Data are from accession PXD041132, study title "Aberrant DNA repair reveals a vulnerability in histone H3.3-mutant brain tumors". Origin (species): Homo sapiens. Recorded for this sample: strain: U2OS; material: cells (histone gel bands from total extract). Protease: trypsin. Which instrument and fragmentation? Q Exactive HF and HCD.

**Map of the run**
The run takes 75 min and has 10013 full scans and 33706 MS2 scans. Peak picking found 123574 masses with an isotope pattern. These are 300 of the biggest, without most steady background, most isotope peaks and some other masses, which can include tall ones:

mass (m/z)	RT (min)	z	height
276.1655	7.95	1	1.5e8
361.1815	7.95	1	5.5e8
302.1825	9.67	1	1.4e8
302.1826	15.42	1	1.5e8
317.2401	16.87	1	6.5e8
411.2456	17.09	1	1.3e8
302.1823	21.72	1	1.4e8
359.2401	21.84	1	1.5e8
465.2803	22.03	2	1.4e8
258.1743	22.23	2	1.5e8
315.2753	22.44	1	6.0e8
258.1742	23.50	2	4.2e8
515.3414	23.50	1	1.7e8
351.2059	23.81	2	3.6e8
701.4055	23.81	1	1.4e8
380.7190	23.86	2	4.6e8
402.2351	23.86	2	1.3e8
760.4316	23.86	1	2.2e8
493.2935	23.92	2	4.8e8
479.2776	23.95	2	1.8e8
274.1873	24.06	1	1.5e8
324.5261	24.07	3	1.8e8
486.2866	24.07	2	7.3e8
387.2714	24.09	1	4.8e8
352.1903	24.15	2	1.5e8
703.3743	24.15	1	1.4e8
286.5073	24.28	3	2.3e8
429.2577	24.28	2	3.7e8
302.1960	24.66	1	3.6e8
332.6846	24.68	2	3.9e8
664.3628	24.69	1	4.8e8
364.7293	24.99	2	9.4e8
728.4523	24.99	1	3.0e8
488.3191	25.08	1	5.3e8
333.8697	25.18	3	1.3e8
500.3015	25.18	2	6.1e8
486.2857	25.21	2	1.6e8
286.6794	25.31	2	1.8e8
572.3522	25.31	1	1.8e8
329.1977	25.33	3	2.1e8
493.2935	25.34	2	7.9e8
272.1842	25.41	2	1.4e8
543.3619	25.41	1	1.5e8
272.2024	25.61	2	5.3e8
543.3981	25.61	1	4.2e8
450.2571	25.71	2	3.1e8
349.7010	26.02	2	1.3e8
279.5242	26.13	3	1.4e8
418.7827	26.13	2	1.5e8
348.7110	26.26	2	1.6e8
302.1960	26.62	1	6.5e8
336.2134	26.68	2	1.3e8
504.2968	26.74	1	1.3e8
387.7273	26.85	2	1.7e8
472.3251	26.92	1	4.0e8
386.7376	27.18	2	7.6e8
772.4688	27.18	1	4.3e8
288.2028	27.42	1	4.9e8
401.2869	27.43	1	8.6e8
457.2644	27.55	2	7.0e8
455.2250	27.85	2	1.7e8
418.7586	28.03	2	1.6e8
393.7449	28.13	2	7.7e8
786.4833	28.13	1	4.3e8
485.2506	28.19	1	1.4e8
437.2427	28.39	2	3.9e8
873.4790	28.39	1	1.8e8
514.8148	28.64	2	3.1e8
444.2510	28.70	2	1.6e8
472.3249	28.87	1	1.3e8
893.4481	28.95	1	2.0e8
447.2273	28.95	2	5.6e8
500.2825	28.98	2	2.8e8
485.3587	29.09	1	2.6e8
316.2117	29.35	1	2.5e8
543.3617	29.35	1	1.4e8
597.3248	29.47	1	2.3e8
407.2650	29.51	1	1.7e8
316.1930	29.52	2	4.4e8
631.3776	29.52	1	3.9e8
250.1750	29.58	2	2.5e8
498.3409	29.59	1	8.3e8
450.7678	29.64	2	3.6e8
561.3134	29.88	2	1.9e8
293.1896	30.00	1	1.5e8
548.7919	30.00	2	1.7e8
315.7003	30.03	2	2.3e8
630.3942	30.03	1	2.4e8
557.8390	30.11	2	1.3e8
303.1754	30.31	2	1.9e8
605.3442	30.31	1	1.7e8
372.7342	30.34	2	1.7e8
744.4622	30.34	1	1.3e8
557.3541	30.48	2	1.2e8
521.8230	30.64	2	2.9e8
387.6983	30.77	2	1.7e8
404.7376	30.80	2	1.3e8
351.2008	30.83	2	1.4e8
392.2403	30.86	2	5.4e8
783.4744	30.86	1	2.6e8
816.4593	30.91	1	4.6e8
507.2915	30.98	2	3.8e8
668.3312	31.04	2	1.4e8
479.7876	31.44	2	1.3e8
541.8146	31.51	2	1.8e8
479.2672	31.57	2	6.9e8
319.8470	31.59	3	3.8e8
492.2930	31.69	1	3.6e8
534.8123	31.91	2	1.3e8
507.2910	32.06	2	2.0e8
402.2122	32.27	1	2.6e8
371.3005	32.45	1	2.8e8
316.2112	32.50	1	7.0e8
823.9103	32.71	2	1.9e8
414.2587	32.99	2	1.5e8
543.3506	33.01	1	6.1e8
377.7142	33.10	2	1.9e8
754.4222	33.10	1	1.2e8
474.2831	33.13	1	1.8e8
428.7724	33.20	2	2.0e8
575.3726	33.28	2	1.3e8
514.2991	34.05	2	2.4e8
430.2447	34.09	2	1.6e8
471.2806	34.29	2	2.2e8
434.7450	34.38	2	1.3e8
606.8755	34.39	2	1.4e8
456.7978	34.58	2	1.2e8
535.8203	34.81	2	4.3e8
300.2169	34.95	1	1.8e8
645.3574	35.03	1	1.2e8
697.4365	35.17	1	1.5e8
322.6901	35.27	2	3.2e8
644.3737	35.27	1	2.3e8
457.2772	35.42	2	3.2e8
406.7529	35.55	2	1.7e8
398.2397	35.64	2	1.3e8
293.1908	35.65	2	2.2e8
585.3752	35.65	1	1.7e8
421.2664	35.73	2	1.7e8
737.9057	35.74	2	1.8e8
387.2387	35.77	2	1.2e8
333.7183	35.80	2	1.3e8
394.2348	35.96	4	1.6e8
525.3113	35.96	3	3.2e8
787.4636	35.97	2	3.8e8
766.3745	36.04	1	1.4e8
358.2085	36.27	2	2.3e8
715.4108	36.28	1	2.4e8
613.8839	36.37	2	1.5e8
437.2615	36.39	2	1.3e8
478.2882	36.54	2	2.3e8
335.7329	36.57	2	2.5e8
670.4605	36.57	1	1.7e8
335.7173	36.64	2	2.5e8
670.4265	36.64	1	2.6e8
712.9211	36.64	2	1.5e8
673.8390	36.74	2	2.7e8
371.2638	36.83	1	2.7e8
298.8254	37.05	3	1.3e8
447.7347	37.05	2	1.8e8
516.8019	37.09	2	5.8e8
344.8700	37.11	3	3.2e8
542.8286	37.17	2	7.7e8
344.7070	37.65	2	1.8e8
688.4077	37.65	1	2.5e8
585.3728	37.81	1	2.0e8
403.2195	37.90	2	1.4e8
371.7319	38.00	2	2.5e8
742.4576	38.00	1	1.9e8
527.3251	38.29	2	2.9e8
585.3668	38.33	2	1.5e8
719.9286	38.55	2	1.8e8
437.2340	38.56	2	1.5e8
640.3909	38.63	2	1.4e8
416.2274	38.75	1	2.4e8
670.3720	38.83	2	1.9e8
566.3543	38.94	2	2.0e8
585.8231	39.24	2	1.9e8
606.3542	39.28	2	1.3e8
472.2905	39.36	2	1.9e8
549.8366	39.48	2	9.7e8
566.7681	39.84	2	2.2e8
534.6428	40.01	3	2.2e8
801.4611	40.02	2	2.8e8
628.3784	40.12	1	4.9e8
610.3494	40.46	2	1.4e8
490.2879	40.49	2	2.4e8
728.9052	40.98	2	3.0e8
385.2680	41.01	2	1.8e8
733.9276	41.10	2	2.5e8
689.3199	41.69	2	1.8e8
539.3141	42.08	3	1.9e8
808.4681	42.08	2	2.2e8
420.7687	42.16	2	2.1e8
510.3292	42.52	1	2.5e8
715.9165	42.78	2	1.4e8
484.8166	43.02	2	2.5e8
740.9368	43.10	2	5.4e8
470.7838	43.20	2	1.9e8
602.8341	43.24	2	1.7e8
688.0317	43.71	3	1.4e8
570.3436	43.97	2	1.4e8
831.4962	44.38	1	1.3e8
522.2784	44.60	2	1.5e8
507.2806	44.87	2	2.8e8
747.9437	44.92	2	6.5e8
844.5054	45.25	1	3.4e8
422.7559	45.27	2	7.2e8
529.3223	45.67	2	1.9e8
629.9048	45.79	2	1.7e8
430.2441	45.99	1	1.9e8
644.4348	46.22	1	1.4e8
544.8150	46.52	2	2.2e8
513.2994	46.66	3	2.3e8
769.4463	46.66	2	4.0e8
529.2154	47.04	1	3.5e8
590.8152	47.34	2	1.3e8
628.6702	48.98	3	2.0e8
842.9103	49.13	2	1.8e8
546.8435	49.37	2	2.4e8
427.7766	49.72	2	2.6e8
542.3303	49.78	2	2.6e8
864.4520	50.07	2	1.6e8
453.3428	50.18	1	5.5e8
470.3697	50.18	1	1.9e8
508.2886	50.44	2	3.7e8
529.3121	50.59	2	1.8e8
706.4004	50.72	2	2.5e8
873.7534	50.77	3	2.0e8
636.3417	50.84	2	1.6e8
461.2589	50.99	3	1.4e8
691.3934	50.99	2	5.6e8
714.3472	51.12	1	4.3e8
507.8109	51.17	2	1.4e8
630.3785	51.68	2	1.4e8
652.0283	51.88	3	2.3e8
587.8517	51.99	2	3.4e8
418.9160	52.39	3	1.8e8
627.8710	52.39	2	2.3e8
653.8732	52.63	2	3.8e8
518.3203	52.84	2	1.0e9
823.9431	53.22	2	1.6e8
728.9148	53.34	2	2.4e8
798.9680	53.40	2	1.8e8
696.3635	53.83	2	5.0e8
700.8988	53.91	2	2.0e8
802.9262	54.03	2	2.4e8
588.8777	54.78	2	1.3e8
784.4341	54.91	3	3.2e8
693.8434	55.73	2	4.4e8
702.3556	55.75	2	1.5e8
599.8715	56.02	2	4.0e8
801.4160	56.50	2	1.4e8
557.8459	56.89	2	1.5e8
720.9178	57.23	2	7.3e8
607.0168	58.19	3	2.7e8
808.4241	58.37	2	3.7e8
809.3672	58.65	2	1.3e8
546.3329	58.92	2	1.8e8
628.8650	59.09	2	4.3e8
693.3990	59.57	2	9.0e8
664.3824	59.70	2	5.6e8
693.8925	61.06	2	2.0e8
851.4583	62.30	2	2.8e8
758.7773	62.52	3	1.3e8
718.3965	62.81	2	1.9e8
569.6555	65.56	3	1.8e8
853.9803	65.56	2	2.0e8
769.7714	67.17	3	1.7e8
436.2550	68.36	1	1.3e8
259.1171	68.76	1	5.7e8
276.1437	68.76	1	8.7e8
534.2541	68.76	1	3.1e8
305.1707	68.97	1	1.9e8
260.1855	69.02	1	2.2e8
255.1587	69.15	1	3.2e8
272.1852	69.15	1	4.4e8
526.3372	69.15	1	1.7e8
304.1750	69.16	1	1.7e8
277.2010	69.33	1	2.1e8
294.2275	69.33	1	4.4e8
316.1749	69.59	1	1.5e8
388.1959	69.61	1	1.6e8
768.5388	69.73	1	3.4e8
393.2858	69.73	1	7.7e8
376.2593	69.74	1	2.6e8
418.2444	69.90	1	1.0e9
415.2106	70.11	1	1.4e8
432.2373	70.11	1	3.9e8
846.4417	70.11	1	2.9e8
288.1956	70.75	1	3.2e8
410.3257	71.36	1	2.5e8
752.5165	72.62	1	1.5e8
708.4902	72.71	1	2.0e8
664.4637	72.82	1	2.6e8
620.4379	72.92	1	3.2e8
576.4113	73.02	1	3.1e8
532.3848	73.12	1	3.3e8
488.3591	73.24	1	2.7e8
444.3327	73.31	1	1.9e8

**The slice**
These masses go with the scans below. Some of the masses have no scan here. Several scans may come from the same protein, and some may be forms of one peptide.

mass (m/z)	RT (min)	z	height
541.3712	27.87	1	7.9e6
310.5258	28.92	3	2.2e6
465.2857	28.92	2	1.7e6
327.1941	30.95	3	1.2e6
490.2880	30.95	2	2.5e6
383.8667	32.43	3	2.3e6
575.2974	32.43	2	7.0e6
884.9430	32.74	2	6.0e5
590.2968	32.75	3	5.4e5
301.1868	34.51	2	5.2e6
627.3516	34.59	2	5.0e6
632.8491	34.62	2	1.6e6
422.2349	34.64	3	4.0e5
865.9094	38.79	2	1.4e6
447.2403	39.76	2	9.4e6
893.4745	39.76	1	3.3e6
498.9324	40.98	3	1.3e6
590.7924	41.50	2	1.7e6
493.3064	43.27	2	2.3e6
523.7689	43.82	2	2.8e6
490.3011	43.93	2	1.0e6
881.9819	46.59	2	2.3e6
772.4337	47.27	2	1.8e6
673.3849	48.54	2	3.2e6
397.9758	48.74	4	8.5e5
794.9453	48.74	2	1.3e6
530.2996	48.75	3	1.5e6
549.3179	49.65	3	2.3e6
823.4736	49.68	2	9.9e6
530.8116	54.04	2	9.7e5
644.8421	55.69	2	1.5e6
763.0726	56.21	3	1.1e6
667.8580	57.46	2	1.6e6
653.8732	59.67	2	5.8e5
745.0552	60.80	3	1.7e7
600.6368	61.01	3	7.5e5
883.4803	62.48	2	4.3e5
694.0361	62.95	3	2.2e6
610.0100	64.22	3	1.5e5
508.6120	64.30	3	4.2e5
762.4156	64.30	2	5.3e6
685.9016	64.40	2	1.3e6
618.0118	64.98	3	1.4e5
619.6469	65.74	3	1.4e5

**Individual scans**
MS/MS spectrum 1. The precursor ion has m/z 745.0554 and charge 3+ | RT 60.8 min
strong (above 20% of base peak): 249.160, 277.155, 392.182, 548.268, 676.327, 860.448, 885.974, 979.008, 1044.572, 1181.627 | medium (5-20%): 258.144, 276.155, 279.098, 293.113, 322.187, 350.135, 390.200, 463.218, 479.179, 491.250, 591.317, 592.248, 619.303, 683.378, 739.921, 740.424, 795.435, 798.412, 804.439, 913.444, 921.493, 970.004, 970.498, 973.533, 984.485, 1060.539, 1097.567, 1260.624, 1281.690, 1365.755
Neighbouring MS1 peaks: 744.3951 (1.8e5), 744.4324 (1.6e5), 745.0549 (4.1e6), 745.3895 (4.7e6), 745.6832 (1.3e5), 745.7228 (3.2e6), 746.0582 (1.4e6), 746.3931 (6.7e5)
Matches:
1. LYDAYELK[Propionyl]HALK[Propionyl]GAGTNEK (90%)
From: Annexin A5 (ANXA5, P08758)
Peak annotations: 249.160 is a2+; 258.144 is y2-H2O+; 276.155 is y2+; 277.155 is b2+; 279.098 is int. YD; 293.113 is int. YE; 322.187 is int. K[Propionyl]H; 350.135 is int. YDA; 390.200 is y3+; 392.182 is b3+; 463.218 is b4+; 479.179 is int. DAYE; 491.250 is y4+; 548.268 is y5+; 591.317 is y11++; 619.303 is y6+; 676.327 is y7+; 683.378 is y12++; 739.921 is y13++; 740.424 is y13++ isotope; 795.435 is y14-H2O++; 804.439 is y14++; 860.448 is y8+; 885.974 is y15++; 921.493 is y16++; 970.004 is y17-H2O++; 970.498 is b17-H2O++; 973.533 is y9+; 979.008 is y17++; 1044.572 is y10+; 1060.539 is y18++; 1181.627 is y11+; 1260.624 is b10+; 1365.755 is y12+

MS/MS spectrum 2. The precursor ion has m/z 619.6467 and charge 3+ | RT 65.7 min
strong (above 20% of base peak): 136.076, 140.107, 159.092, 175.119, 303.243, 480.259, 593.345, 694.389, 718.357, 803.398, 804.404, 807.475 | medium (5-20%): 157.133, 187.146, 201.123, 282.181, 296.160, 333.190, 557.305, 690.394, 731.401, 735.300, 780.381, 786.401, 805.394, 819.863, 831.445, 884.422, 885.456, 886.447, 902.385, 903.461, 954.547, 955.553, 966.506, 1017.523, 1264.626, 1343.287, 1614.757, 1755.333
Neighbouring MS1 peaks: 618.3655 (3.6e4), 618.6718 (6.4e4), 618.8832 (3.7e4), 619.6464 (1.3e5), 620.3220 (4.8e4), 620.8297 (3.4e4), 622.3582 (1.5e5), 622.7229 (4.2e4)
Matches:
1. WGTDEEK[Propionyl]FITIFGTR at M+1 (90%)
From: Annexin A5 (ANXA5, P08758)
Peak annotations: 159.092 is imm W; 175.119 is y1+; 333.190 is y3+; 480.259 is y4+; 593.345 is y5+; 694.389 is y6+; 807.475 is y7+; 902.385 is b7+; 954.547 is y8+; 955.553 is y8+ isotope

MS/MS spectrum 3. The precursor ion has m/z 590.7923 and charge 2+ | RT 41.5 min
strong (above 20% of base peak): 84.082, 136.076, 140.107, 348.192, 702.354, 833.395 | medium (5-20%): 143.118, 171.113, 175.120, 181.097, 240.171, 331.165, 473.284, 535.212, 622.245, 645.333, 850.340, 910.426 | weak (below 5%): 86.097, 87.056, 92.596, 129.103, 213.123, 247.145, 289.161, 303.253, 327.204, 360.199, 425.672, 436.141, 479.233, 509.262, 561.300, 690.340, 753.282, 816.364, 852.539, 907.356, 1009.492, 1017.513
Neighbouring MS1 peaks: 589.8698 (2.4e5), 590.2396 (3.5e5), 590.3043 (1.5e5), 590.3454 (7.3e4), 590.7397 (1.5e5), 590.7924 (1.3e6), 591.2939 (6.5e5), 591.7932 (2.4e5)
Matches:
1. YK[Propionyl]MGGDIANR (90%)
From: Proliferation-associated protein 2G4 (PA2G4, Q9UQ80)
Peak annotations: 86.097 is imm L/I; 87.056 is imm N; 136.076 is imm Y; 175.120 is y1+; 289.161 is y2+; 331.165 is b2-NH3+; 348.192 is b2+; 360.199 is y3+; 473.284 is y4+; 479.233 is b3+; 509.262 is y9++; 645.333 is y6+; 702.354 is y7+; 816.364 is y8-NH3+; 833.395 is y8+; 1017.513 is y9+

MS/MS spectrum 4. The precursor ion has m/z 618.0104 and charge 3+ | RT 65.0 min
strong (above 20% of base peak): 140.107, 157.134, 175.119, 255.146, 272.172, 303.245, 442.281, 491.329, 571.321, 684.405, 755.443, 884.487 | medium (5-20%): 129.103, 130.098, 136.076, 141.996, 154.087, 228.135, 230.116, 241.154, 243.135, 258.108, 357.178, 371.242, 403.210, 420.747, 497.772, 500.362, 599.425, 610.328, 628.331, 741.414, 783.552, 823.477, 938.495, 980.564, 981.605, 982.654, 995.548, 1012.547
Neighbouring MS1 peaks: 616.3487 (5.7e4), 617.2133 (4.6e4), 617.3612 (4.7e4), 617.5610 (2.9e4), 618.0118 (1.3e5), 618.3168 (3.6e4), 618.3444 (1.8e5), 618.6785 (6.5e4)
Matches:
1. LNESK[Propionyl]LVQEALEAVPR (90%)
From: Periodic tryptophan protein 2 homolog (PWP2, Q15269)
Peak annotations: 175.119 is y1+; 228.135 is b2+; 230.116 is int. QE-CO; 243.135 is int. LE; 255.146 is y2-NH3+; 258.108 is int. QE; 272.172 is y2+; 357.178 is b3+; 371.242 is y3+; 420.747 is b7++; 442.281 is y4+; 497.772 is y9-H2O++; 571.321 is y5+; 610.328 is b5-H2O+; 628.331 is b5+; 684.405 is y6+; 741.414 is b6+; 755.443 is y7+; 884.487 is y8+; 1012.547 is y9+

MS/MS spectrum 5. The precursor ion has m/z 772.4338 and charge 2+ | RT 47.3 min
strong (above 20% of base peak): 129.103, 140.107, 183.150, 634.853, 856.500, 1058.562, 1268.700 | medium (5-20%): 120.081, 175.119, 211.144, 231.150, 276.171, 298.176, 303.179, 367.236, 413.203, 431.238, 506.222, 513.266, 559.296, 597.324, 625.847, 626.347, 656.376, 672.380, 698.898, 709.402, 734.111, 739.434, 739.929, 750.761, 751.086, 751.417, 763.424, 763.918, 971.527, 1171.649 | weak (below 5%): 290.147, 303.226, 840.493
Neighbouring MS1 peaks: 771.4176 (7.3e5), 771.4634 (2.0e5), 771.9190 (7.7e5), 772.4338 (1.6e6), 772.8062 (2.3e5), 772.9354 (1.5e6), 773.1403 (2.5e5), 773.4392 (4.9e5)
Matches:
1. FKPLSDK[Propionyl]IQQQR (90%)
From: Replication factor C subunit 4 (RFC4, P35249)
Peak annotations: 120.081 is imm F; 175.119 is y1+; 183.150 is int. PL-CO; 211.144 is int. PL; 276.171 is b2+; 298.176 is int. PLS; 303.179 is y2+; 413.203 is int. PLSD; 431.238 is y3+; 559.296 is y4+; 597.324 is int. PLSDK[Propionyl]; 625.847 is y10-H2O++; 626.347 is y10-H2O++ isotope; 634.853 is y10++; 672.380 is y5+; 698.898 is y11++; 763.424 is p-H2O++; 763.918 is p-NH3++; 856.500 is y6+; 971.527 is y7+; 1058.562 is y8+; 1171.649 is y9+; 1268.700 is y10+

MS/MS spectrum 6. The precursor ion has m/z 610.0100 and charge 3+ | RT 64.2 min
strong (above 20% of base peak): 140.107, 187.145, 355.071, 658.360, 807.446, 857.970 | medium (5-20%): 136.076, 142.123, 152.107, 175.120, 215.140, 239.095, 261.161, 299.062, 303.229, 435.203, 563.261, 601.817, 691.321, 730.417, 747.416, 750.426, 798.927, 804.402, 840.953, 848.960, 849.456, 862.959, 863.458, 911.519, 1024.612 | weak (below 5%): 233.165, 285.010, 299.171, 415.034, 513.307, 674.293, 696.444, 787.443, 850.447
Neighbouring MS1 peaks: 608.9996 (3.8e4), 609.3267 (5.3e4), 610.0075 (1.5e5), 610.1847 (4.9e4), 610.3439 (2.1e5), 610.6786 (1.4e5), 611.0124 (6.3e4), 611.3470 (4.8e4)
Matches:
1. LTNK[Propionyl]IRELLQQMER (90%)
From: Glutathione S-transferase LANCL1 (LANCL1, O43813)
Peak annotations: 175.120 is y1+; 187.145 is a2+; 215.140 is b2+; 299.171 is int. NK[Propionyl]; 435.203 is y3+; 513.307 is b4+; 563.261 is y4+; 601.817 is y9++; 658.360 is y10++; 674.293 is y5-NH3+; 691.321 is y5+; 750.426 is y11++; 798.927 is y12-NH3++; 804.402 is y6+; 807.446 is y12++; 848.960 is y13-H2O++; 849.456 is y13-NH3++; 857.970 is y13++; 911.519 is b7+; 1024.612 is b8+

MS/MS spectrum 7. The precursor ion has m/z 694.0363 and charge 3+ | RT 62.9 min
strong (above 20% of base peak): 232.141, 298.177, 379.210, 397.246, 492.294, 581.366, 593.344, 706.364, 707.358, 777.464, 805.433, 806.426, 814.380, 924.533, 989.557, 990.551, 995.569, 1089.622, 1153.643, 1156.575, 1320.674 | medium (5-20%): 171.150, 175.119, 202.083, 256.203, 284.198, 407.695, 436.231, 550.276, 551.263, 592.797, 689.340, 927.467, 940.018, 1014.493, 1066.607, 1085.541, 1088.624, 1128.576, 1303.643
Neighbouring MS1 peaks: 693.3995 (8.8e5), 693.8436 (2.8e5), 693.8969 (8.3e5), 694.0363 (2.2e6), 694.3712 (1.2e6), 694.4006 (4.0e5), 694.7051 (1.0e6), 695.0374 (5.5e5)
Matches:
1. SNAQRQEISAAFK[Propionyl]TLFGR (90%)
From: Annexin A5 (ANXA5, P08758)
Peak annotations: 175.119 is y1+; 202.083 is b2+; 232.141 is y2+; 379.210 is y3+; 407.695 is b7++; 492.294 is y4+; 593.344 is y5+; 777.464 is y6+; 814.380 is b7+; 924.533 is y7+; 927.467 is b8+; 940.018 is y16++; 995.569 is y8+; 1014.493 is b9+; 1066.607 is y9+; 1085.541 is b10+; 1128.576 is a11+; 1153.643 is y10+; 1156.575 is b11+; 1303.643 is b12+

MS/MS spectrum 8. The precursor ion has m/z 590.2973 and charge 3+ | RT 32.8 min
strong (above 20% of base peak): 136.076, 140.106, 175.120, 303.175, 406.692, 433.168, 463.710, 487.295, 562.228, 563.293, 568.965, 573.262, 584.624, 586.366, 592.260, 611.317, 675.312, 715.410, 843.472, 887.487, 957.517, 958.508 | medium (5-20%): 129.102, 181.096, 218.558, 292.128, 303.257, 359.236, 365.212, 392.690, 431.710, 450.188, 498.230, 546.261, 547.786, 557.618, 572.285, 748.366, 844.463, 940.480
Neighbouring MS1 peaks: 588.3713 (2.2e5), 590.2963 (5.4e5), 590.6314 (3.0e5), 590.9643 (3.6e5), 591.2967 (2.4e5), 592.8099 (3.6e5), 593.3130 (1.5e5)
Matches:
1. RM[Oxidation]EELHNQEVQK[Propionyl]R (90%)
From: Non-POU domain-containing octamer-binding protein (NONO, Q15233)
Peak annotations: 175.120 is y1+; 359.236 is y2+; 406.692 is b6++; 463.710 is b7++; 487.295 is y3+; 498.230 is b4-CH4SO+; 547.786 is y8++; 562.228 is b4+; 568.965 is p-CH4SO+++; 584.624 is p-NH3+++; 586.366 is y4+; 592.260 is b9++; 611.317 is b5-CH4SO+; 675.312 is b5+; 715.410 is y5+; 843.472 is y6+; 940.480 is y7-NH3+; 957.517 is y7+

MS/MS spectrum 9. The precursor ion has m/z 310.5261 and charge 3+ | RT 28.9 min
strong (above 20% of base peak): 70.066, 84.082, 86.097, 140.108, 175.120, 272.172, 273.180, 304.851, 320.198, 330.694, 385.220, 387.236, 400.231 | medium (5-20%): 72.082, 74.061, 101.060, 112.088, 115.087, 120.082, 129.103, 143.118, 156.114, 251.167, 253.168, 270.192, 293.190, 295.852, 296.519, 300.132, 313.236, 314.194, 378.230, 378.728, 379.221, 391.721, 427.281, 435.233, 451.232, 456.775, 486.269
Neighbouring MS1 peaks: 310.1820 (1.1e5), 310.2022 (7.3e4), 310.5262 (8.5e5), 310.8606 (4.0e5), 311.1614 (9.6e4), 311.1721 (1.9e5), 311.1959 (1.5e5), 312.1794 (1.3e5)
Matches:
1. IRDTLRR (95%)
From: Eukaryotic translation initiation factor 4E type 2 (EIF4E2, O60573)
Peak annotations: 74.061 is imm T; 86.097 is imm L/I; 112.088 is imm R-NH3; 175.120 is y1+; 253.168 is b2-NH3+; 270.192 is b2+; 273.180 is y4++; 304.851 is p-NH3+++; 314.194 is y2-NH3+; 330.694 is y5++; 378.230 is b6++; 385.220 is b3+; 400.231 is y6-NH3++; 427.281 is y3-NH3+; 486.269 is b4+

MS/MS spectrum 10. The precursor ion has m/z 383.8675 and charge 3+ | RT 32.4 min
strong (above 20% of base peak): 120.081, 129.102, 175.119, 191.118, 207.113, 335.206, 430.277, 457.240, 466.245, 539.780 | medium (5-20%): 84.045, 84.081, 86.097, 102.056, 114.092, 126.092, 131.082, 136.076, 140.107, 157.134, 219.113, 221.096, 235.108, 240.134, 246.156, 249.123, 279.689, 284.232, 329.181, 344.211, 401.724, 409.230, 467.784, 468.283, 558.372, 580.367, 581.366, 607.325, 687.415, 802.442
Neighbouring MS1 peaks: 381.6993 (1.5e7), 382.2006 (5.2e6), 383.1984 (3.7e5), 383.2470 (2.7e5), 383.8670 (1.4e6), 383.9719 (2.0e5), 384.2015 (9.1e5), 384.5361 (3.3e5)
Matches:
1. AFEDEKK[Propionyl]AR (85%)
From: Proliferation-associated protein 2G4 (PA2G4, Q9UQ80)
Peak annotations: 84.045 is imm E-H2O; 84.081 is imm K-NH3; 102.056 is imm E; 120.081 is imm F; 175.119 is y1+; 191.118 is a2+; 219.113 is b2+; 246.156 is y2+; 279.689 is y4++; 335.206 is y5-H2O++; 344.211 is y5++; 401.724 is y6++; 430.277 is y3+; 457.240 is y7-H2O++; 466.245 is y7++; 539.780 is y8++; 558.372 is y4+; 687.415 is y5+; 802.442 is y6+

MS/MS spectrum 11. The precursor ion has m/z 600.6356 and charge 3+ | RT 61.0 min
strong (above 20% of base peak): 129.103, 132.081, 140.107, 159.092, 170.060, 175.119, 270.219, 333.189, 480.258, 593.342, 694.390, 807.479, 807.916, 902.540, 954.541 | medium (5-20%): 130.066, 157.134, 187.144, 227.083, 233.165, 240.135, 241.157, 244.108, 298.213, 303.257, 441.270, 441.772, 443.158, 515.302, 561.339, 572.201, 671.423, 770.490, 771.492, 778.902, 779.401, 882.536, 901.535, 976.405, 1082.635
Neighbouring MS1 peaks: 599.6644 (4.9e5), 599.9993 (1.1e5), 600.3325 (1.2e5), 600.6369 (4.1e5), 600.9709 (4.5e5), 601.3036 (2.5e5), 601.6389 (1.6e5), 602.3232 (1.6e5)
Matches:
1. WGTDEEKFITIFGTR (99%)
From: Annexin A5 (ANXA5, P08758)
Peak annotations: 159.092 is imm W; 175.119 is y1+; 244.108 is b2+; 333.189 is y3+; 480.258 is y4+; 593.342 is y5+; 694.390 is y6+; 778.902 is y13++; 779.401 is y13++ isotope; 807.479 is y7+; 954.541 is y8+; 976.405 is b8-NH3+; 1082.635 is y9+

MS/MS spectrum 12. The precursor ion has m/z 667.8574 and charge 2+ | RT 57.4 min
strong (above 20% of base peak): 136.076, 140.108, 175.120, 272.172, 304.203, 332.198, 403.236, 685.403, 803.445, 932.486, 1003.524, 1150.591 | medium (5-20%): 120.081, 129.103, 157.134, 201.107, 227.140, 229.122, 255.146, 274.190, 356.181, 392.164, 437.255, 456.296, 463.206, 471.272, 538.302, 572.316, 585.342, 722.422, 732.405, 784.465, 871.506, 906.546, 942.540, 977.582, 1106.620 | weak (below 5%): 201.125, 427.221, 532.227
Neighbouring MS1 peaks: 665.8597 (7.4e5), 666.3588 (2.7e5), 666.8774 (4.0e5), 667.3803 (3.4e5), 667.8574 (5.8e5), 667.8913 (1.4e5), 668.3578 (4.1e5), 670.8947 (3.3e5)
Matches:
1. K[Propionyl]FAEAFEAIPR (85%)
From: T-complex protein 1 subunit theta (CCT8, P50990)
Peak annotations: 120.081 is imm F; 157.134 is a1+; 175.120 is y1+; 255.146 is y2-NH3+; 272.172 is y2+; 304.203 is a2+; 332.198 is b2+; 403.236 is b3+; 456.296 is y4+; 585.342 is y5+; 732.405 is y6+; 803.445 is y7+; 932.486 is y8+; 1003.524 is y9+; 1150.591 is y10+

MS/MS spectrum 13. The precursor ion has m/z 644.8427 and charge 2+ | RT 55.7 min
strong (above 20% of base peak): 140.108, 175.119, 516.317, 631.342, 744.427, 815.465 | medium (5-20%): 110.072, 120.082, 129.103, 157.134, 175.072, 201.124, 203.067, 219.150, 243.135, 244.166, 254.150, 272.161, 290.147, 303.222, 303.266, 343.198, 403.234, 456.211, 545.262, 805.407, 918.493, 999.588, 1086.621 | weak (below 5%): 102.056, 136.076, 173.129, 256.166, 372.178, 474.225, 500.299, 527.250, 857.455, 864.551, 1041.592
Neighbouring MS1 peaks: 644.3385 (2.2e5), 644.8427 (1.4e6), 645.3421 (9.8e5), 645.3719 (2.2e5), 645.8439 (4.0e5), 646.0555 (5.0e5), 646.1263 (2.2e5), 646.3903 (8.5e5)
Matches:
1. SDSK[Propionyl]ALDLLDR (90%)
From: Mitogen-activated protein kinase 3 (MAPK3, P27361)
Peak annotations: 175.072 is a2+; 175.119 is y1+; 203.067 is b2+; 244.166 is int. SK[Propionyl]-CO; 254.150 is int. SK[Propionyl]-H2O; 256.166 is int. K[Propionyl]A; 272.161 is int. SK[Propionyl]; 290.147 is y2+; 343.198 is int. SK[Propionyl]A; 403.234 is y3+; 456.211 is b4-H2O+; 474.225 is b4+; 500.299 is y8++; 516.317 is y4+; 527.250 is b5-H2O+; 545.262 is b5+; 631.342 is y5+; 744.427 is y6+; 815.465 is y7+; 999.588 is y8+; 1086.621 is y9+

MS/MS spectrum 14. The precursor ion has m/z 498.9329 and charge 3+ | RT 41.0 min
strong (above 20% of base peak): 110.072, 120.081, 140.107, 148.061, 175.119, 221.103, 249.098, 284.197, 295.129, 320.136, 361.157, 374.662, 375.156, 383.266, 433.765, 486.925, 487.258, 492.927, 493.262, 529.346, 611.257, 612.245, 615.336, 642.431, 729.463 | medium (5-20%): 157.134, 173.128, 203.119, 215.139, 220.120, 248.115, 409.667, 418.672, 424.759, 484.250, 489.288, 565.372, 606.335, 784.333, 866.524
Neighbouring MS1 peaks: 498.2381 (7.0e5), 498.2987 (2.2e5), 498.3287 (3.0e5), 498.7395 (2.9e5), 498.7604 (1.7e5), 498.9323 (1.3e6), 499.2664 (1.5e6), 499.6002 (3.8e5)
Matches:
1. QHAYEHSLGK[Propionyl]LR (85%)
From: Perilipin-3 (PLIN3, O60664)
Peak annotations: 110.072 is imm H; 175.119 is y1+; 248.115 is b2-H2O+; 249.098 is b2-NH3+; 320.136 is b3-NH3+; 374.662 is b6-H2O++; 375.156 is b6-NH3++; 418.672 is b7-NH3++; 424.759 is y7-H2O++; 433.765 is y7++; 492.927 is p-H2O+++; 493.262 is p-NH3+++; 529.346 is y4+; 606.335 is y10-H2O++; 611.257 is b5-H2O+; 612.245 is b5-NH3+; 615.336 is y10++; 642.431 is y5+; 729.463 is y6+; 866.524 is y7+

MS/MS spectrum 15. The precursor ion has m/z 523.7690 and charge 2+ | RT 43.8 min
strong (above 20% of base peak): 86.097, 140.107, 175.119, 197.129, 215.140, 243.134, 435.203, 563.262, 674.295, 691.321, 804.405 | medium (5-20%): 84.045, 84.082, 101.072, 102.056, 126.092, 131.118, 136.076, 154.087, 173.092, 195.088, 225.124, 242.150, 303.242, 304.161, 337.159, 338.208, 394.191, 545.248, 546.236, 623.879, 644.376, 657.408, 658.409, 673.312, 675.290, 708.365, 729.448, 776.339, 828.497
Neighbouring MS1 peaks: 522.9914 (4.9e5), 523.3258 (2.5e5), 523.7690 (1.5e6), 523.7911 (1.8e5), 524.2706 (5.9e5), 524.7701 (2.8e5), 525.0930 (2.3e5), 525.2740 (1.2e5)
Relative to scan 6, the neutral mass is about 781.48 Da lighter. The peaks in common include that scan's y1+, y3+, y4+, y5+ and y6+. Moved by the same mass: that scan's b8+ to 243.134 (b2+ here).
Matches:
1. ELLQQMER (99%)
From: Glutathione S-transferase LANCL1 (LANCL1, O43813)
Peak annotations: 84.045 is imm E-H2O; 86.097 is imm L/I; 101.072 is imm Q; 102.056 is a1+; 175.119 is y1+; 215.140 is a2+; 225.124 is b2-H2O+; 242.150 is int. LQ; 243.134 is b2+; 304.161 is y2+; 337.159 is y5-H2O++; 338.208 is b3-H2O+; 394.191 is y6-NH3++; 435.203 is y3+; 545.248 is y4-H2O+; 546.236 is y4-NH3+; 563.262 is y4+; 673.312 is y5-H2O+; 674.295 is y5-NH3+; 691.321 is y5+; 804.405 is y6+

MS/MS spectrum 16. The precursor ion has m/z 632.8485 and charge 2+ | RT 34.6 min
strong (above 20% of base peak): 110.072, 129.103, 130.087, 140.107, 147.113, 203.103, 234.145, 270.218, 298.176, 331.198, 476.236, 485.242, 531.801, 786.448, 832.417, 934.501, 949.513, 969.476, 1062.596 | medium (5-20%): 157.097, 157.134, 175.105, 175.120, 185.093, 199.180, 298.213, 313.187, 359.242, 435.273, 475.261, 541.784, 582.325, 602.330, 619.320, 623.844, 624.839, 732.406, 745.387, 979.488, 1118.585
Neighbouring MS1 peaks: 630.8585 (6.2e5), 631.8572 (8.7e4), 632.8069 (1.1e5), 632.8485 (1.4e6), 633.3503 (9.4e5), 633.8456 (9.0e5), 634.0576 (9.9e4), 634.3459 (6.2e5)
Matches:
1. TTIYK[Propionyl]RDPSK (90%)
From: Proliferation-associated protein 2G4 (PA2G4, Q9UQ80)
Peak annotations: 129.103 is y1-H2O+; 130.087 is y1-NH3+; 147.113 is y1+; 185.093 is b2-H2O+; 203.103 is b2+; 234.145 is y2+; 298.176 is b3-H2O+; 313.187 is y3-H2O+; 331.198 is y3+; 475.261 is y7++; 531.801 is y8++; 582.325 is y9++; 602.330 is y5+; 619.320 is int. YK[Propionyl]RD; 623.844 is p-H2O++; 786.448 is y6+; 934.501 is b7+; 949.513 is y7+; 1062.596 is y8+; 1118.585 is b9+

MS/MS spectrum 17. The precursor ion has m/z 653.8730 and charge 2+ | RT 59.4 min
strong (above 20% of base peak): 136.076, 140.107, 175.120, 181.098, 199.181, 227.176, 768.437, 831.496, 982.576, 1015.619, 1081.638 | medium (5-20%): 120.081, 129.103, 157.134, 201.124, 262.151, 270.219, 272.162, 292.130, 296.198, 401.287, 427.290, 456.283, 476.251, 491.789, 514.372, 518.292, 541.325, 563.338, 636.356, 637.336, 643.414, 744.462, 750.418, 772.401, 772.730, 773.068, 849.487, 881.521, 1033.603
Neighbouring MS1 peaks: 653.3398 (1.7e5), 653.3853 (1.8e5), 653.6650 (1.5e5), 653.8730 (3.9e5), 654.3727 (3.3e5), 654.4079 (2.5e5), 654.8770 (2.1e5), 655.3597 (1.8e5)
Matches: unassigned
Several fragments fit a peptide of similar m/z: ILVTLLHTLER, 2+, precursor 654.40. Ions: 175.120 is y1+; 227.176 is b2+; 427.290 is b4+; 518.292 is y4+; 768.437 is y6+; 881.521 is y7+; 1081.638 is y9+

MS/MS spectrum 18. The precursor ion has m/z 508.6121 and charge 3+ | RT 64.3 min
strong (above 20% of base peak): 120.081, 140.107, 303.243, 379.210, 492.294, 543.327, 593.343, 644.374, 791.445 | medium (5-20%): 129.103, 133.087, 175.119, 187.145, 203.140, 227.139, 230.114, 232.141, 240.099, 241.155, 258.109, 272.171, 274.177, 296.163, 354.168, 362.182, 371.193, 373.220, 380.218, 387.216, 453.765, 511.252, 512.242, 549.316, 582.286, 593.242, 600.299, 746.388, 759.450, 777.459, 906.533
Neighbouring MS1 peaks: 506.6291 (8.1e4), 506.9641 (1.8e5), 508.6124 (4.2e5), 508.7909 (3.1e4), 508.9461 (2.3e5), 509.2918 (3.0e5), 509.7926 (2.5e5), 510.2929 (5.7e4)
Against scan 7, this peptide measures about 556.27 Da lighter. Recurring here: that scan's y1+, y2+, y3+, y4+, y5+ and y6+. Shifted by that mass: that scan's b7+ to 258.109 (b2+ here), b8+ to 371.193 (b3+ here), b11+ to 600.299 (b6+ here).
Matches:
1. QEISAAFK[Propionyl]TLFGR (90%)
From: Annexin A5 (ANXA5, P08758)
Peak annotations: 120.081 is imm F; 175.119 is y1+; 230.114 is a2+; 232.141 is y2+; 240.099 is b2-H2O+; 258.109 is b2+; 354.168 is b3-NH3+; 362.182 is y3-NH3+; 371.193 is b3+; 379.210 is y3+; 453.765 is y7-H2O++; 492.294 is y4+; 511.252 is b5-H2O+; 582.286 is b6-H2O+; 593.343 is y5+; 600.299 is b6+; 759.450 is y6-H2O+; 777.459 is y6+

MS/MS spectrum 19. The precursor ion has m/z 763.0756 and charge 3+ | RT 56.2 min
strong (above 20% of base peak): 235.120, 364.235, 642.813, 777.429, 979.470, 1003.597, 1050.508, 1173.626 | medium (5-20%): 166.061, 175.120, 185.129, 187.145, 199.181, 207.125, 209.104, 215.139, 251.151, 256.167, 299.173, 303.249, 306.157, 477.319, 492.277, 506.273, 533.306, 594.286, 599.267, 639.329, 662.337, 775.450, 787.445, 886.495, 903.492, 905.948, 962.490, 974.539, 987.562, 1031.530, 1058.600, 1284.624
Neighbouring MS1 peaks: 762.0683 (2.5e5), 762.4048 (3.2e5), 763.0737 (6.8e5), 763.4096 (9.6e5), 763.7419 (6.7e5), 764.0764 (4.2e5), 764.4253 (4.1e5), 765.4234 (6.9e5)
Matches:
1. LIHLNK[Propionyl]IDPHAPNEMLYGR (35%)
From: Glutathione S-transferase LANCL1 (LANCL1, O43813), if the peptide is right
Peak annotations: 175.120 is y1+; 199.181 is a2+; 207.125 is int. PH-CO; 209.104 is int. HA; 235.120 is int. PH; 251.151 is int. IH; 299.173 is int. NK[Propionyl]; 306.157 is int. PHA; 364.235 is b3+; 477.319 is b4+; 594.286 is y10++; 639.329 is y5+; 642.813 is y11++; 905.948 is y15++; 962.490 is y16++; 979.470 is y8+; 1003.597 is b8+; 1050.508 is y9+; 1284.624 is y11+

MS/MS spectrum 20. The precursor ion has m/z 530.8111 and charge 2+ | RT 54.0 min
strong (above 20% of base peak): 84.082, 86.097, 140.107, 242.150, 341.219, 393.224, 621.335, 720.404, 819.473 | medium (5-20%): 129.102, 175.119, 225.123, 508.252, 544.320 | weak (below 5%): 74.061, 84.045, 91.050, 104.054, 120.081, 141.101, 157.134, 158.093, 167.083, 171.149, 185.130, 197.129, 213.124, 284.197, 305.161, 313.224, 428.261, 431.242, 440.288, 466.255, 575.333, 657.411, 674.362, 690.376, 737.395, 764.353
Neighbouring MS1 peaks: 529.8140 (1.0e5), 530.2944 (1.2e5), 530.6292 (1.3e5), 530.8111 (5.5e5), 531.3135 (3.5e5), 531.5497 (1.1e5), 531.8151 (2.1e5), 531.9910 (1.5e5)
Matches:
1. GK[Propionyl]VVIDAFR (90%)
From: 26S proteasome non-ATPase regulatory subunit 14 (PSMD14, O00487)
Peak annotations: 86.097 is imm L/I; 120.081 is imm F; 158.093 is y1-NH3+; 175.119 is y1+; 225.123 is b2-NH3+; 242.150 is b2+; 284.197 is int. K[Propionyl]V; 305.161 is y2-NH3+; 313.224 is a3+; 341.219 is b3+; 393.224 is y3+; 440.288 is b4+; 508.252 is y4+; 621.335 is y5+; 720.404 is y6+; 819.473 is y7+

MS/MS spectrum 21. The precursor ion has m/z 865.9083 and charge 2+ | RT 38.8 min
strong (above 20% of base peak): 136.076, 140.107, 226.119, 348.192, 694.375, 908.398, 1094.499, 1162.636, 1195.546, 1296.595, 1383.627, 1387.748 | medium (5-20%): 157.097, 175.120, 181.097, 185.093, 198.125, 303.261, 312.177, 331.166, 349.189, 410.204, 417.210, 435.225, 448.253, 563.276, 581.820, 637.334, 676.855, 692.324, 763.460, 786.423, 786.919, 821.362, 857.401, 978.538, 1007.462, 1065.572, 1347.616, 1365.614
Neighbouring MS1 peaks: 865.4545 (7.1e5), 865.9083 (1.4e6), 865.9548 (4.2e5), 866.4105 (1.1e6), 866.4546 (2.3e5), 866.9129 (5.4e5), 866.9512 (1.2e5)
Matches:
1. YK[Propionyl]STTSVSEEDVSSR (90%)
From: PRKC apoptosis WT1 regulator protein (PAWR, Q96IZ0)
Peak annotations: 136.076 is imm Y; 175.120 is y1+; 331.166 is b2-NH3+; 348.192 is b2+; 417.210 is b3-H2O+; 435.225 is b3+; 448.253 is y4+; 563.276 is y5+; 692.324 is y6+; 821.362 is y7+; 857.401 is p-NH3++; 908.398 is y8+; 1007.462 is y9+; 1094.499 is y10+; 1195.546 is y11+; 1296.595 is y12+; 1365.614 is b12-NH3+; 1383.627 is y13+

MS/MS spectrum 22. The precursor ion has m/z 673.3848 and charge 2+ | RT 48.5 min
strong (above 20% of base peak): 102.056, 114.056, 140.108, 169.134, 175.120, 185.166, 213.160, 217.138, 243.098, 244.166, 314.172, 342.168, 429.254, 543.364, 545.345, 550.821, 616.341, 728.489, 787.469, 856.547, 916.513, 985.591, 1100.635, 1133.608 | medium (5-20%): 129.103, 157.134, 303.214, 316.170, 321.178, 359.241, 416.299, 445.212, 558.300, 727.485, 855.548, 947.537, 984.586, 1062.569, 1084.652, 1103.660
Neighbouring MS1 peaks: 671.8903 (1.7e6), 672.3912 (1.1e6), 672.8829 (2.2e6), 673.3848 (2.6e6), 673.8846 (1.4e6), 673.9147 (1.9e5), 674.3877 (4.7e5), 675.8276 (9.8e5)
Matches:
1. VLADTK[Propionyl]ELVSSK (40%)
From: Perilipin-3 (PLIN3, O60664), if the peptide is right
Peak annotations: 102.056 is imm E; 129.103 is y1-H2O+; 185.166 is a2+; 213.160 is b2+; 321.178 is y3+; 558.300 is y10-H2O++; 947.537 is y8+; 1062.569 is y9+; 1133.608 is y10+

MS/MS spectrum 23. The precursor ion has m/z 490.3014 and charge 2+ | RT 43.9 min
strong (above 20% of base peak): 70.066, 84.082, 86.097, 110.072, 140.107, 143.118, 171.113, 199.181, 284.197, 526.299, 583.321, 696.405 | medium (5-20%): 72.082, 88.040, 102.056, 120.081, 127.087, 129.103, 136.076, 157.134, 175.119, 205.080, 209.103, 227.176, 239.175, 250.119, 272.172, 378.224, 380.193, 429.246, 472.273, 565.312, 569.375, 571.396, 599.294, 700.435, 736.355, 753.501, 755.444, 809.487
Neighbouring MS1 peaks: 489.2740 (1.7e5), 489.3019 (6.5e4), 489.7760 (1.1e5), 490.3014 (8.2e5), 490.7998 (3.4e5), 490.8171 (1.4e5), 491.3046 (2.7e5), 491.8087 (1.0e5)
Matches:
1. AVLLGPPGAGK (99%)
From: Adenylate kinase 2, mitochondrial (AK2, P54819)
Peak annotations: 70.066 is imm P; 72.082 is imm V; 84.082 is imm K-NH3; 86.097 is imm L/I; 129.103 is y1-H2O+; 143.118 is a2+; 171.113 is b2+; 199.181 is int. LL-CO; 227.176 is int. LL; 284.197 is b3+; 380.193 is int. PPGAG; 429.246 is y5+; 526.299 is y6+; 583.321 is y7+; 696.405 is y8+; 809.487 is y9+

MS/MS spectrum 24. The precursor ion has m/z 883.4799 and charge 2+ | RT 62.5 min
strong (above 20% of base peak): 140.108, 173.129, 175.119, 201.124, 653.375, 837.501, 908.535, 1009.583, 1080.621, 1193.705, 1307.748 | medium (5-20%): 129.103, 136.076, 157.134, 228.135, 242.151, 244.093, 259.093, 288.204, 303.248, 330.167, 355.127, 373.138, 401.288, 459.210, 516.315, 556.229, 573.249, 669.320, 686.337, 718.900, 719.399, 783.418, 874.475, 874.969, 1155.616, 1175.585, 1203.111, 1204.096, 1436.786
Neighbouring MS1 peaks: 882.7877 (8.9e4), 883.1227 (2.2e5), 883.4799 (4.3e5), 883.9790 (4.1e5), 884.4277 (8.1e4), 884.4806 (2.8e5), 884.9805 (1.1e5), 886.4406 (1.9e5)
Matches:
1. SLEENLATAK[Propionyl]HDLLR (90%)
From: Leucine zipper transcription factor-like protein 1 (LZTFL1, Q9NQ48)
Peak annotations: 173.129 is a2+; 175.119 is y1+; 201.124 is b2+; 228.135 is int. NL; 244.093 is int. EN; 259.093 is int. EE; 288.204 is y2+; 330.167 is b3+; 355.127 is int. EEN-H2O; 373.138 is int. EEN; 401.288 is y3+; 459.210 is b4+; 516.315 is y4+; 556.229 is b5-NH3+; 573.249 is b5+; 653.375 is y5+; 686.337 is b6+; 718.900 is y12++; 719.399 is y12++ isotope; 783.418 is y13++; 837.501 is y6+; 874.475 is p-H2O++; 874.969 is p-NH3++; 908.535 is y7+; 1009.583 is y8+; 1080.621 is y9+; 1193.705 is y10+; 1307.748 is y11+; 1436.786 is y12+

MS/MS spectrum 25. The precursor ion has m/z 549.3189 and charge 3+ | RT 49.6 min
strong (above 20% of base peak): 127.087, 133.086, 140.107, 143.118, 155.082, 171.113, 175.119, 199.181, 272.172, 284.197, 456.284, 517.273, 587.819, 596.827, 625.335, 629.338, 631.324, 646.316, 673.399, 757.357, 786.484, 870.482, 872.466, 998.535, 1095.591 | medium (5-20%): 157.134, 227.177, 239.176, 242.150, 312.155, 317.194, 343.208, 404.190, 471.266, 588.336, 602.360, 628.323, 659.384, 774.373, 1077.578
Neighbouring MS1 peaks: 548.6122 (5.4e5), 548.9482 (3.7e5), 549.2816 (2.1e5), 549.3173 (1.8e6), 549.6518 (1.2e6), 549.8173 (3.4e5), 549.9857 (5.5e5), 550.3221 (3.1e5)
Relative to scan 23, the neutral mass is about 666.35 Da heavier. Shared peaks include scan 23's b2+ and b3+. Moved by the same mass: that scan's y5+ to 1095.591 (y11+ here).
Matches:
1. AVLLGPPGAGK[Propionyl]GTQAPR (85%)
From: Adenylate kinase 2, mitochondrial (AK2, P54819)
Peak annotations: 127.087 is int. GP-CO; 143.118 is a2+; 155.082 is int. GP; 171.113 is b2+; 175.119 is y1+; 199.181 is int. LL-CO; 227.177 is int. LL; 242.150 is int. GK[Propionyl]; 272.172 is y2+; 284.197 is b3+; 343.208 is y3+; 471.266 is y4+; 587.819 is y12-H2O++; 588.336 is b13++; 596.827 is y12++; 625.335 is y13++; 629.338 is y6+; 870.482 is y8+; 998.535 is y10+; 1077.578 is y11-H2O+; 1095.591 is y11+

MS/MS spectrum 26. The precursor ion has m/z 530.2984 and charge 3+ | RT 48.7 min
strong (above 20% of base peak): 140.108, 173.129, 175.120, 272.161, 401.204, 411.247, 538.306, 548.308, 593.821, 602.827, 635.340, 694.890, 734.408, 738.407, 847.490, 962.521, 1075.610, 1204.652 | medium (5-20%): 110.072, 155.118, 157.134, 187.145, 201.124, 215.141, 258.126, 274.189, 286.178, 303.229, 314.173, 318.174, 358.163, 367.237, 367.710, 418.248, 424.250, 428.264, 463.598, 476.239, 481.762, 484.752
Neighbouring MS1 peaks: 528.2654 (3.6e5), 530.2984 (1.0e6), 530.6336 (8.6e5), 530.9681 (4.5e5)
Matches:
1. LSK[Propionyl]ELDLVSHHVR (90%)
From: Nucleobindin-2 (NUCB2, P80303)
Peak annotations: 110.072 is imm H; 173.129 is a2+; 175.120 is y1+; 201.124 is b2+; 272.161 is int. SK[Propionyl]; 274.189 is y2+; 286.178 is int. K[Propionyl]E-CO; 314.173 is int. K[Propionyl]E; 318.174 is y5++; 358.163 is int. ELD; 367.237 is b3-H2O+; 367.710 is y6++; 401.204 is int. SK[Propionyl]E; 411.247 is y3+; 424.250 is y7++; 463.598 is y11+++; 481.762 is y8++; 538.306 is y9++; 548.308 is y4+; 593.821 is y10-H2O++; 602.827 is y10++; 635.340 is y5+; 694.890 is y11++; 734.408 is y6+; 738.407 is y12++; 847.490 is y7+; 962.521 is y8+; 1075.610 is y9+; 1204.652 is y10+

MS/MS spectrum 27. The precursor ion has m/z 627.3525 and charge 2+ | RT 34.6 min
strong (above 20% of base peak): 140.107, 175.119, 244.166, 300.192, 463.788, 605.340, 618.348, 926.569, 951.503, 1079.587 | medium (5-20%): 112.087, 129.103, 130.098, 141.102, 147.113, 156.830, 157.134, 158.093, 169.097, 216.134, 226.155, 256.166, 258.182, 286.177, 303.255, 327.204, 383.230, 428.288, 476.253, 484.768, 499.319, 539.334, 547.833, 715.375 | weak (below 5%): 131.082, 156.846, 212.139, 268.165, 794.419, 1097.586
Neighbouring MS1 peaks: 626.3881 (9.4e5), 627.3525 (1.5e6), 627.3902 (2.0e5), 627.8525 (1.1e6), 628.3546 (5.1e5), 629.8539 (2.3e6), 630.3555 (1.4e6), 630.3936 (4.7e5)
Matches:
1. K[Propionyl]TPRPQLSDR (40%)
From: Atypical kinase COQ8B, mitochondrial (COQ8B, Q96D53), if the peptide is right
Peak annotations: 112.087 is imm R-NH3; 157.134 is a1+; 158.093 is y1-NH3+; 175.119 is y1+; 258.182 is a2+; 268.165 is b2-H2O+; 286.177 is b2+; 383.230 is b3+; 476.253 is y8-NH3++; 484.768 is y8++; 539.334 is b4+; 618.348 is p-H2O++; 715.375 is y6+; 951.503 is y8-NH3+; 1079.587 is b9+

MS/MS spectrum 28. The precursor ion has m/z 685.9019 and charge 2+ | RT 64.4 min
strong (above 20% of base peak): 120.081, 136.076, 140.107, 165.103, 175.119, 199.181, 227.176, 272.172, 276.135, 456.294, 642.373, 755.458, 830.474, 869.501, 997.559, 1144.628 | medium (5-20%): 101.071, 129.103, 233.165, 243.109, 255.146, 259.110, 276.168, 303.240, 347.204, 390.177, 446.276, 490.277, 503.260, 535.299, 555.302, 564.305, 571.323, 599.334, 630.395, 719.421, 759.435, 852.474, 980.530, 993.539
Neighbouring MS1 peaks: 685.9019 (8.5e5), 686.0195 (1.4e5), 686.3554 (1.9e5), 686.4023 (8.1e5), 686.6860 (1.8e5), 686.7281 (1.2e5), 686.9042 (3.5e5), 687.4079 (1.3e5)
Matches:
1. LLFQNLWK[Propionyl]PR (90%)
From: Eukaryotic translation initiation factor 4E type 2 (EIF4E2, O60573)
Peak annotations: 101.071 is imm Q; 120.081 is imm F; 175.119 is y1+; 199.181 is a2+; 227.176 is b2+; 243.109 is int. QN; 255.146 is y2-NH3+; 272.172 is y2+; 276.135 is int. FQ; 390.177 is int. FQN; 456.294 is y3+; 503.260 is int. LFQN; 564.305 is y8-NH3++; 642.373 is y4+; 755.458 is y5+; 852.474 is y6-NH3+; 869.501 is y6+; 980.530 is y7-NH3+; 997.559 is y7+; 1144.628 is y8+

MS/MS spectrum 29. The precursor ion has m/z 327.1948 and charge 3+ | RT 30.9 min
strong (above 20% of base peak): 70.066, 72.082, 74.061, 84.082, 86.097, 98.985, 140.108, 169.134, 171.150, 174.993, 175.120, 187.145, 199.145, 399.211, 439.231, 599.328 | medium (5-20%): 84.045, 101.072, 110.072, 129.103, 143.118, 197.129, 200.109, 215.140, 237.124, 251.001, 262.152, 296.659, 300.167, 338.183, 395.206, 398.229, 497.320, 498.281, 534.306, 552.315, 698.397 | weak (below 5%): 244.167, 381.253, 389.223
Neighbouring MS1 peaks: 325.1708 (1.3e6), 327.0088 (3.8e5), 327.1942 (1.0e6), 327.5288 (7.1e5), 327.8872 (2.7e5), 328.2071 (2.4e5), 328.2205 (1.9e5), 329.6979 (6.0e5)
Matches:
1. K[Propionyl]PVTVHSR (85%)
From: Large ribosomal subunit protein eL19 (RPL19, P84098)
Peak annotations: 70.066 is imm P; 72.082 is imm V; 74.061 is imm T; 110.072 is imm H; 175.120 is y1+; 200.109 is y3++; 262.152 is y2+; 300.167 is y5++; 338.183 is int. TVH; 381.253 is b3+; 389.223 is y7-H2O++; 398.229 is y7++; 399.211 is y3+; 498.281 is y4+; 534.306 is int. PVTVH; 599.328 is y5+; 698.397 is y6+

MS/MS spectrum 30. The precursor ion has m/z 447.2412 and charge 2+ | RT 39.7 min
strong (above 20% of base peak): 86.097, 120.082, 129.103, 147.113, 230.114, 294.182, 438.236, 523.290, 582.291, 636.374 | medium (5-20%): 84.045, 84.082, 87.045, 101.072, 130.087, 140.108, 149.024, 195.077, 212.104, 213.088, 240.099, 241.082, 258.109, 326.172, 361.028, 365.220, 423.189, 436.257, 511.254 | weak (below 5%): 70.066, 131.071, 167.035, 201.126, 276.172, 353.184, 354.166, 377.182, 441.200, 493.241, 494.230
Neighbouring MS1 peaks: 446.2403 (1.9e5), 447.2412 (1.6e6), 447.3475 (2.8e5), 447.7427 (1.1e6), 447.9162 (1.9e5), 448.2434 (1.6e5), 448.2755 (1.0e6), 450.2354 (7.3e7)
Matches:
1. QEISAAFK (99%)
From: Annexin A5 (ANXA5, P08758)
Peak annotations: 84.045 is imm E-H2O; 84.082 is imm K-NH3; 86.097 is imm L/I; 101.072 is a1+; 120.082 is imm F; 129.103 is y1-H2O+; 130.087 is y1-NH3+; 147.113 is y1+; 201.126 is int. IS; 230.114 is a2+; 240.099 is b2-H2O+; 241.082 is b2-NH3+; 258.109 is b2+; 276.172 is y2-H2O+; 294.182 is y2+; 353.184 is b3-H2O+; 354.166 is b3-NH3+; 365.220 is y3+; 377.182 is int. SAAF; 436.257 is y4+; 438.236 is p-H2O++; 441.200 is b4-NH3+; 511.254 is b5-H2O+; 523.290 is y5+; 582.291 is b6-H2O+; 636.374 is y6+

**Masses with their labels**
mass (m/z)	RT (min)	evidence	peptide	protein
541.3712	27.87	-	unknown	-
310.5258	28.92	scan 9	IRDTLRR	EIF4E2
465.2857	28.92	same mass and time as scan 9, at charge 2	IRDTLRR	EIF4E2
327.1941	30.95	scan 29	K[Propionyl]PVTVHSR	RPL19
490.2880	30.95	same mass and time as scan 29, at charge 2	K[Propionyl]PVTVHSR	RPL19
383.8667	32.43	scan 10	AFEDEKK[Propionyl]AR	PA2G4
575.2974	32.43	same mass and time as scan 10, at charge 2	AFEDEKK[Propionyl]AR	PA2G4
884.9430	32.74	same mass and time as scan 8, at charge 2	RM[Oxidation]EELHNQEVQK[Propionyl]R	NONO
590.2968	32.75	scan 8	RM[Oxidation]EELHNQEVQK[Propionyl]R	NONO
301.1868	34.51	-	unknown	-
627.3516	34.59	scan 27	K[Propionyl]TPRPQLSDR (only a guess)	COQ8B, if the peptide is right
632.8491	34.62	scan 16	TTIYK[Propionyl]RDPSK	PA2G4
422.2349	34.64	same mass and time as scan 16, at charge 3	TTIYK[Propionyl]RDPSK	PA2G4
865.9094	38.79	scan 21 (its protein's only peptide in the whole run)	YK[Propionyl]STTSVSEEDVSSR	PAWR (rests on one peptide)
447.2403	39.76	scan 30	QEISAAFK	ANXA5
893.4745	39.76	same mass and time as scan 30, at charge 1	QEISAAFK	ANXA5
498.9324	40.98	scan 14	QHAYEHSLGK[Propionyl]LR	PLIN3
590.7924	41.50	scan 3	YK[Propionyl]MGGDIANR	PA2G4
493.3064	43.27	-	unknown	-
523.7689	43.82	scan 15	ELLQQMER	LANCL1
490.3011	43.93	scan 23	AVLLGPPGAGK	AK2
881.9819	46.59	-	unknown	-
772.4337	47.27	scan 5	FKPLSDK[Propionyl]IQQQR	RFC4
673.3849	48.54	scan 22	VLADTK[Propionyl]ELVSSK (only a guess)	PLIN3, if the peptide is right
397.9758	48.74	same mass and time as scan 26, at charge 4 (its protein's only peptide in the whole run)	LSK[Propionyl]ELDLVSHHVR	NUCB2 (rests on one peptide)
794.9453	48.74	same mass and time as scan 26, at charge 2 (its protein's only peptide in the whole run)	LSK[Propionyl]ELDLVSHHVR	NUCB2 (rests on one peptide)
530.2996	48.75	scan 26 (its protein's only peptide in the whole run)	LSK[Propionyl]ELDLVSHHVR	NUCB2 (rests on one peptide)
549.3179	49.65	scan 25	AVLLGPPGAGK[Propionyl]GTQAPR	AK2
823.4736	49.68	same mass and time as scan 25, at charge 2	AVLLGPPGAGK[Propionyl]GTQAPR	AK2
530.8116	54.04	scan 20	GK[Propionyl]VVIDAFR	PSMD14
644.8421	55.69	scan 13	SDSK[Propionyl]ALDLLDR	MAPK3
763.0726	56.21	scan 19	LIHLNK[Propionyl]IDPHAPNEMLYGR (only a guess)	LANCL1, if the peptide is right
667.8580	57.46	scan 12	K[Propionyl]FAEAFEAIPR	CCT8
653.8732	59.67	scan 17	unknown	-
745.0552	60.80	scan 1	LYDAYELK[Propionyl]HALK[Propionyl]GAGTNEK	ANXA5
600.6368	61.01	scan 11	WGTDEEKFITIFGTR	ANXA5
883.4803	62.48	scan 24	SLEENLATAK[Propionyl]HDLLR	LZTFL1
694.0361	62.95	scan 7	SNAQRQEISAAFK[Propionyl]TLFGR	ANXA5
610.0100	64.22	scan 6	LTNK[Propionyl]IRELLQQMER	LANCL1
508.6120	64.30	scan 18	QEISAAFK[Propionyl]TLFGR	ANXA5
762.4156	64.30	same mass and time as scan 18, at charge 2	QEISAAFK[Propionyl]TLFGR	ANXA5
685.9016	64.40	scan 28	LLFQNLWK[Propionyl]PR	EIF4E2
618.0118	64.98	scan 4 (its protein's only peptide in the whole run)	LNESK[Propionyl]LVQEALEAVPR	PWP2 (rests on one peptide)
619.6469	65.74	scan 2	WGTDEEK[Propionyl]FITIFGTR at M+1	ANXA5

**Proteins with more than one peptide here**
- Scans 1, 2, 7, 11, 18 and 30: 5 peptides of Annexin A5 (ANXA5, P08758). These scans cover residues 46-63, 90-108 and 187-201 of its 320 residues.
- Scans 3, 10 and 16: 3 peptides of Proliferation-associated protein 2G4 (PA2G4, Q9UQ80). These scans cover residues 21-30, 244-253 and 282-290 of its 394 residues.
- Scans 6 and 15: 2 peptides of Glutathione S-transferase LANCL1 (LANCL1, O43813). These scans cover residues 36-49 of its 399 residues. Scan 19 may belong here too.
- Scans 9 and 28: 2 peptides of Eukaryotic translation initiation factor 4E type 2 (EIF4E2, O60573). These scans cover residues 196-202 and 232-241 of its 245 residues.
- Scans 23 and 25: 2 peptides of Adenylate kinase 2, mitochondrial (AK2, P54819). These scans cover residues 18-34 of its 239 residues.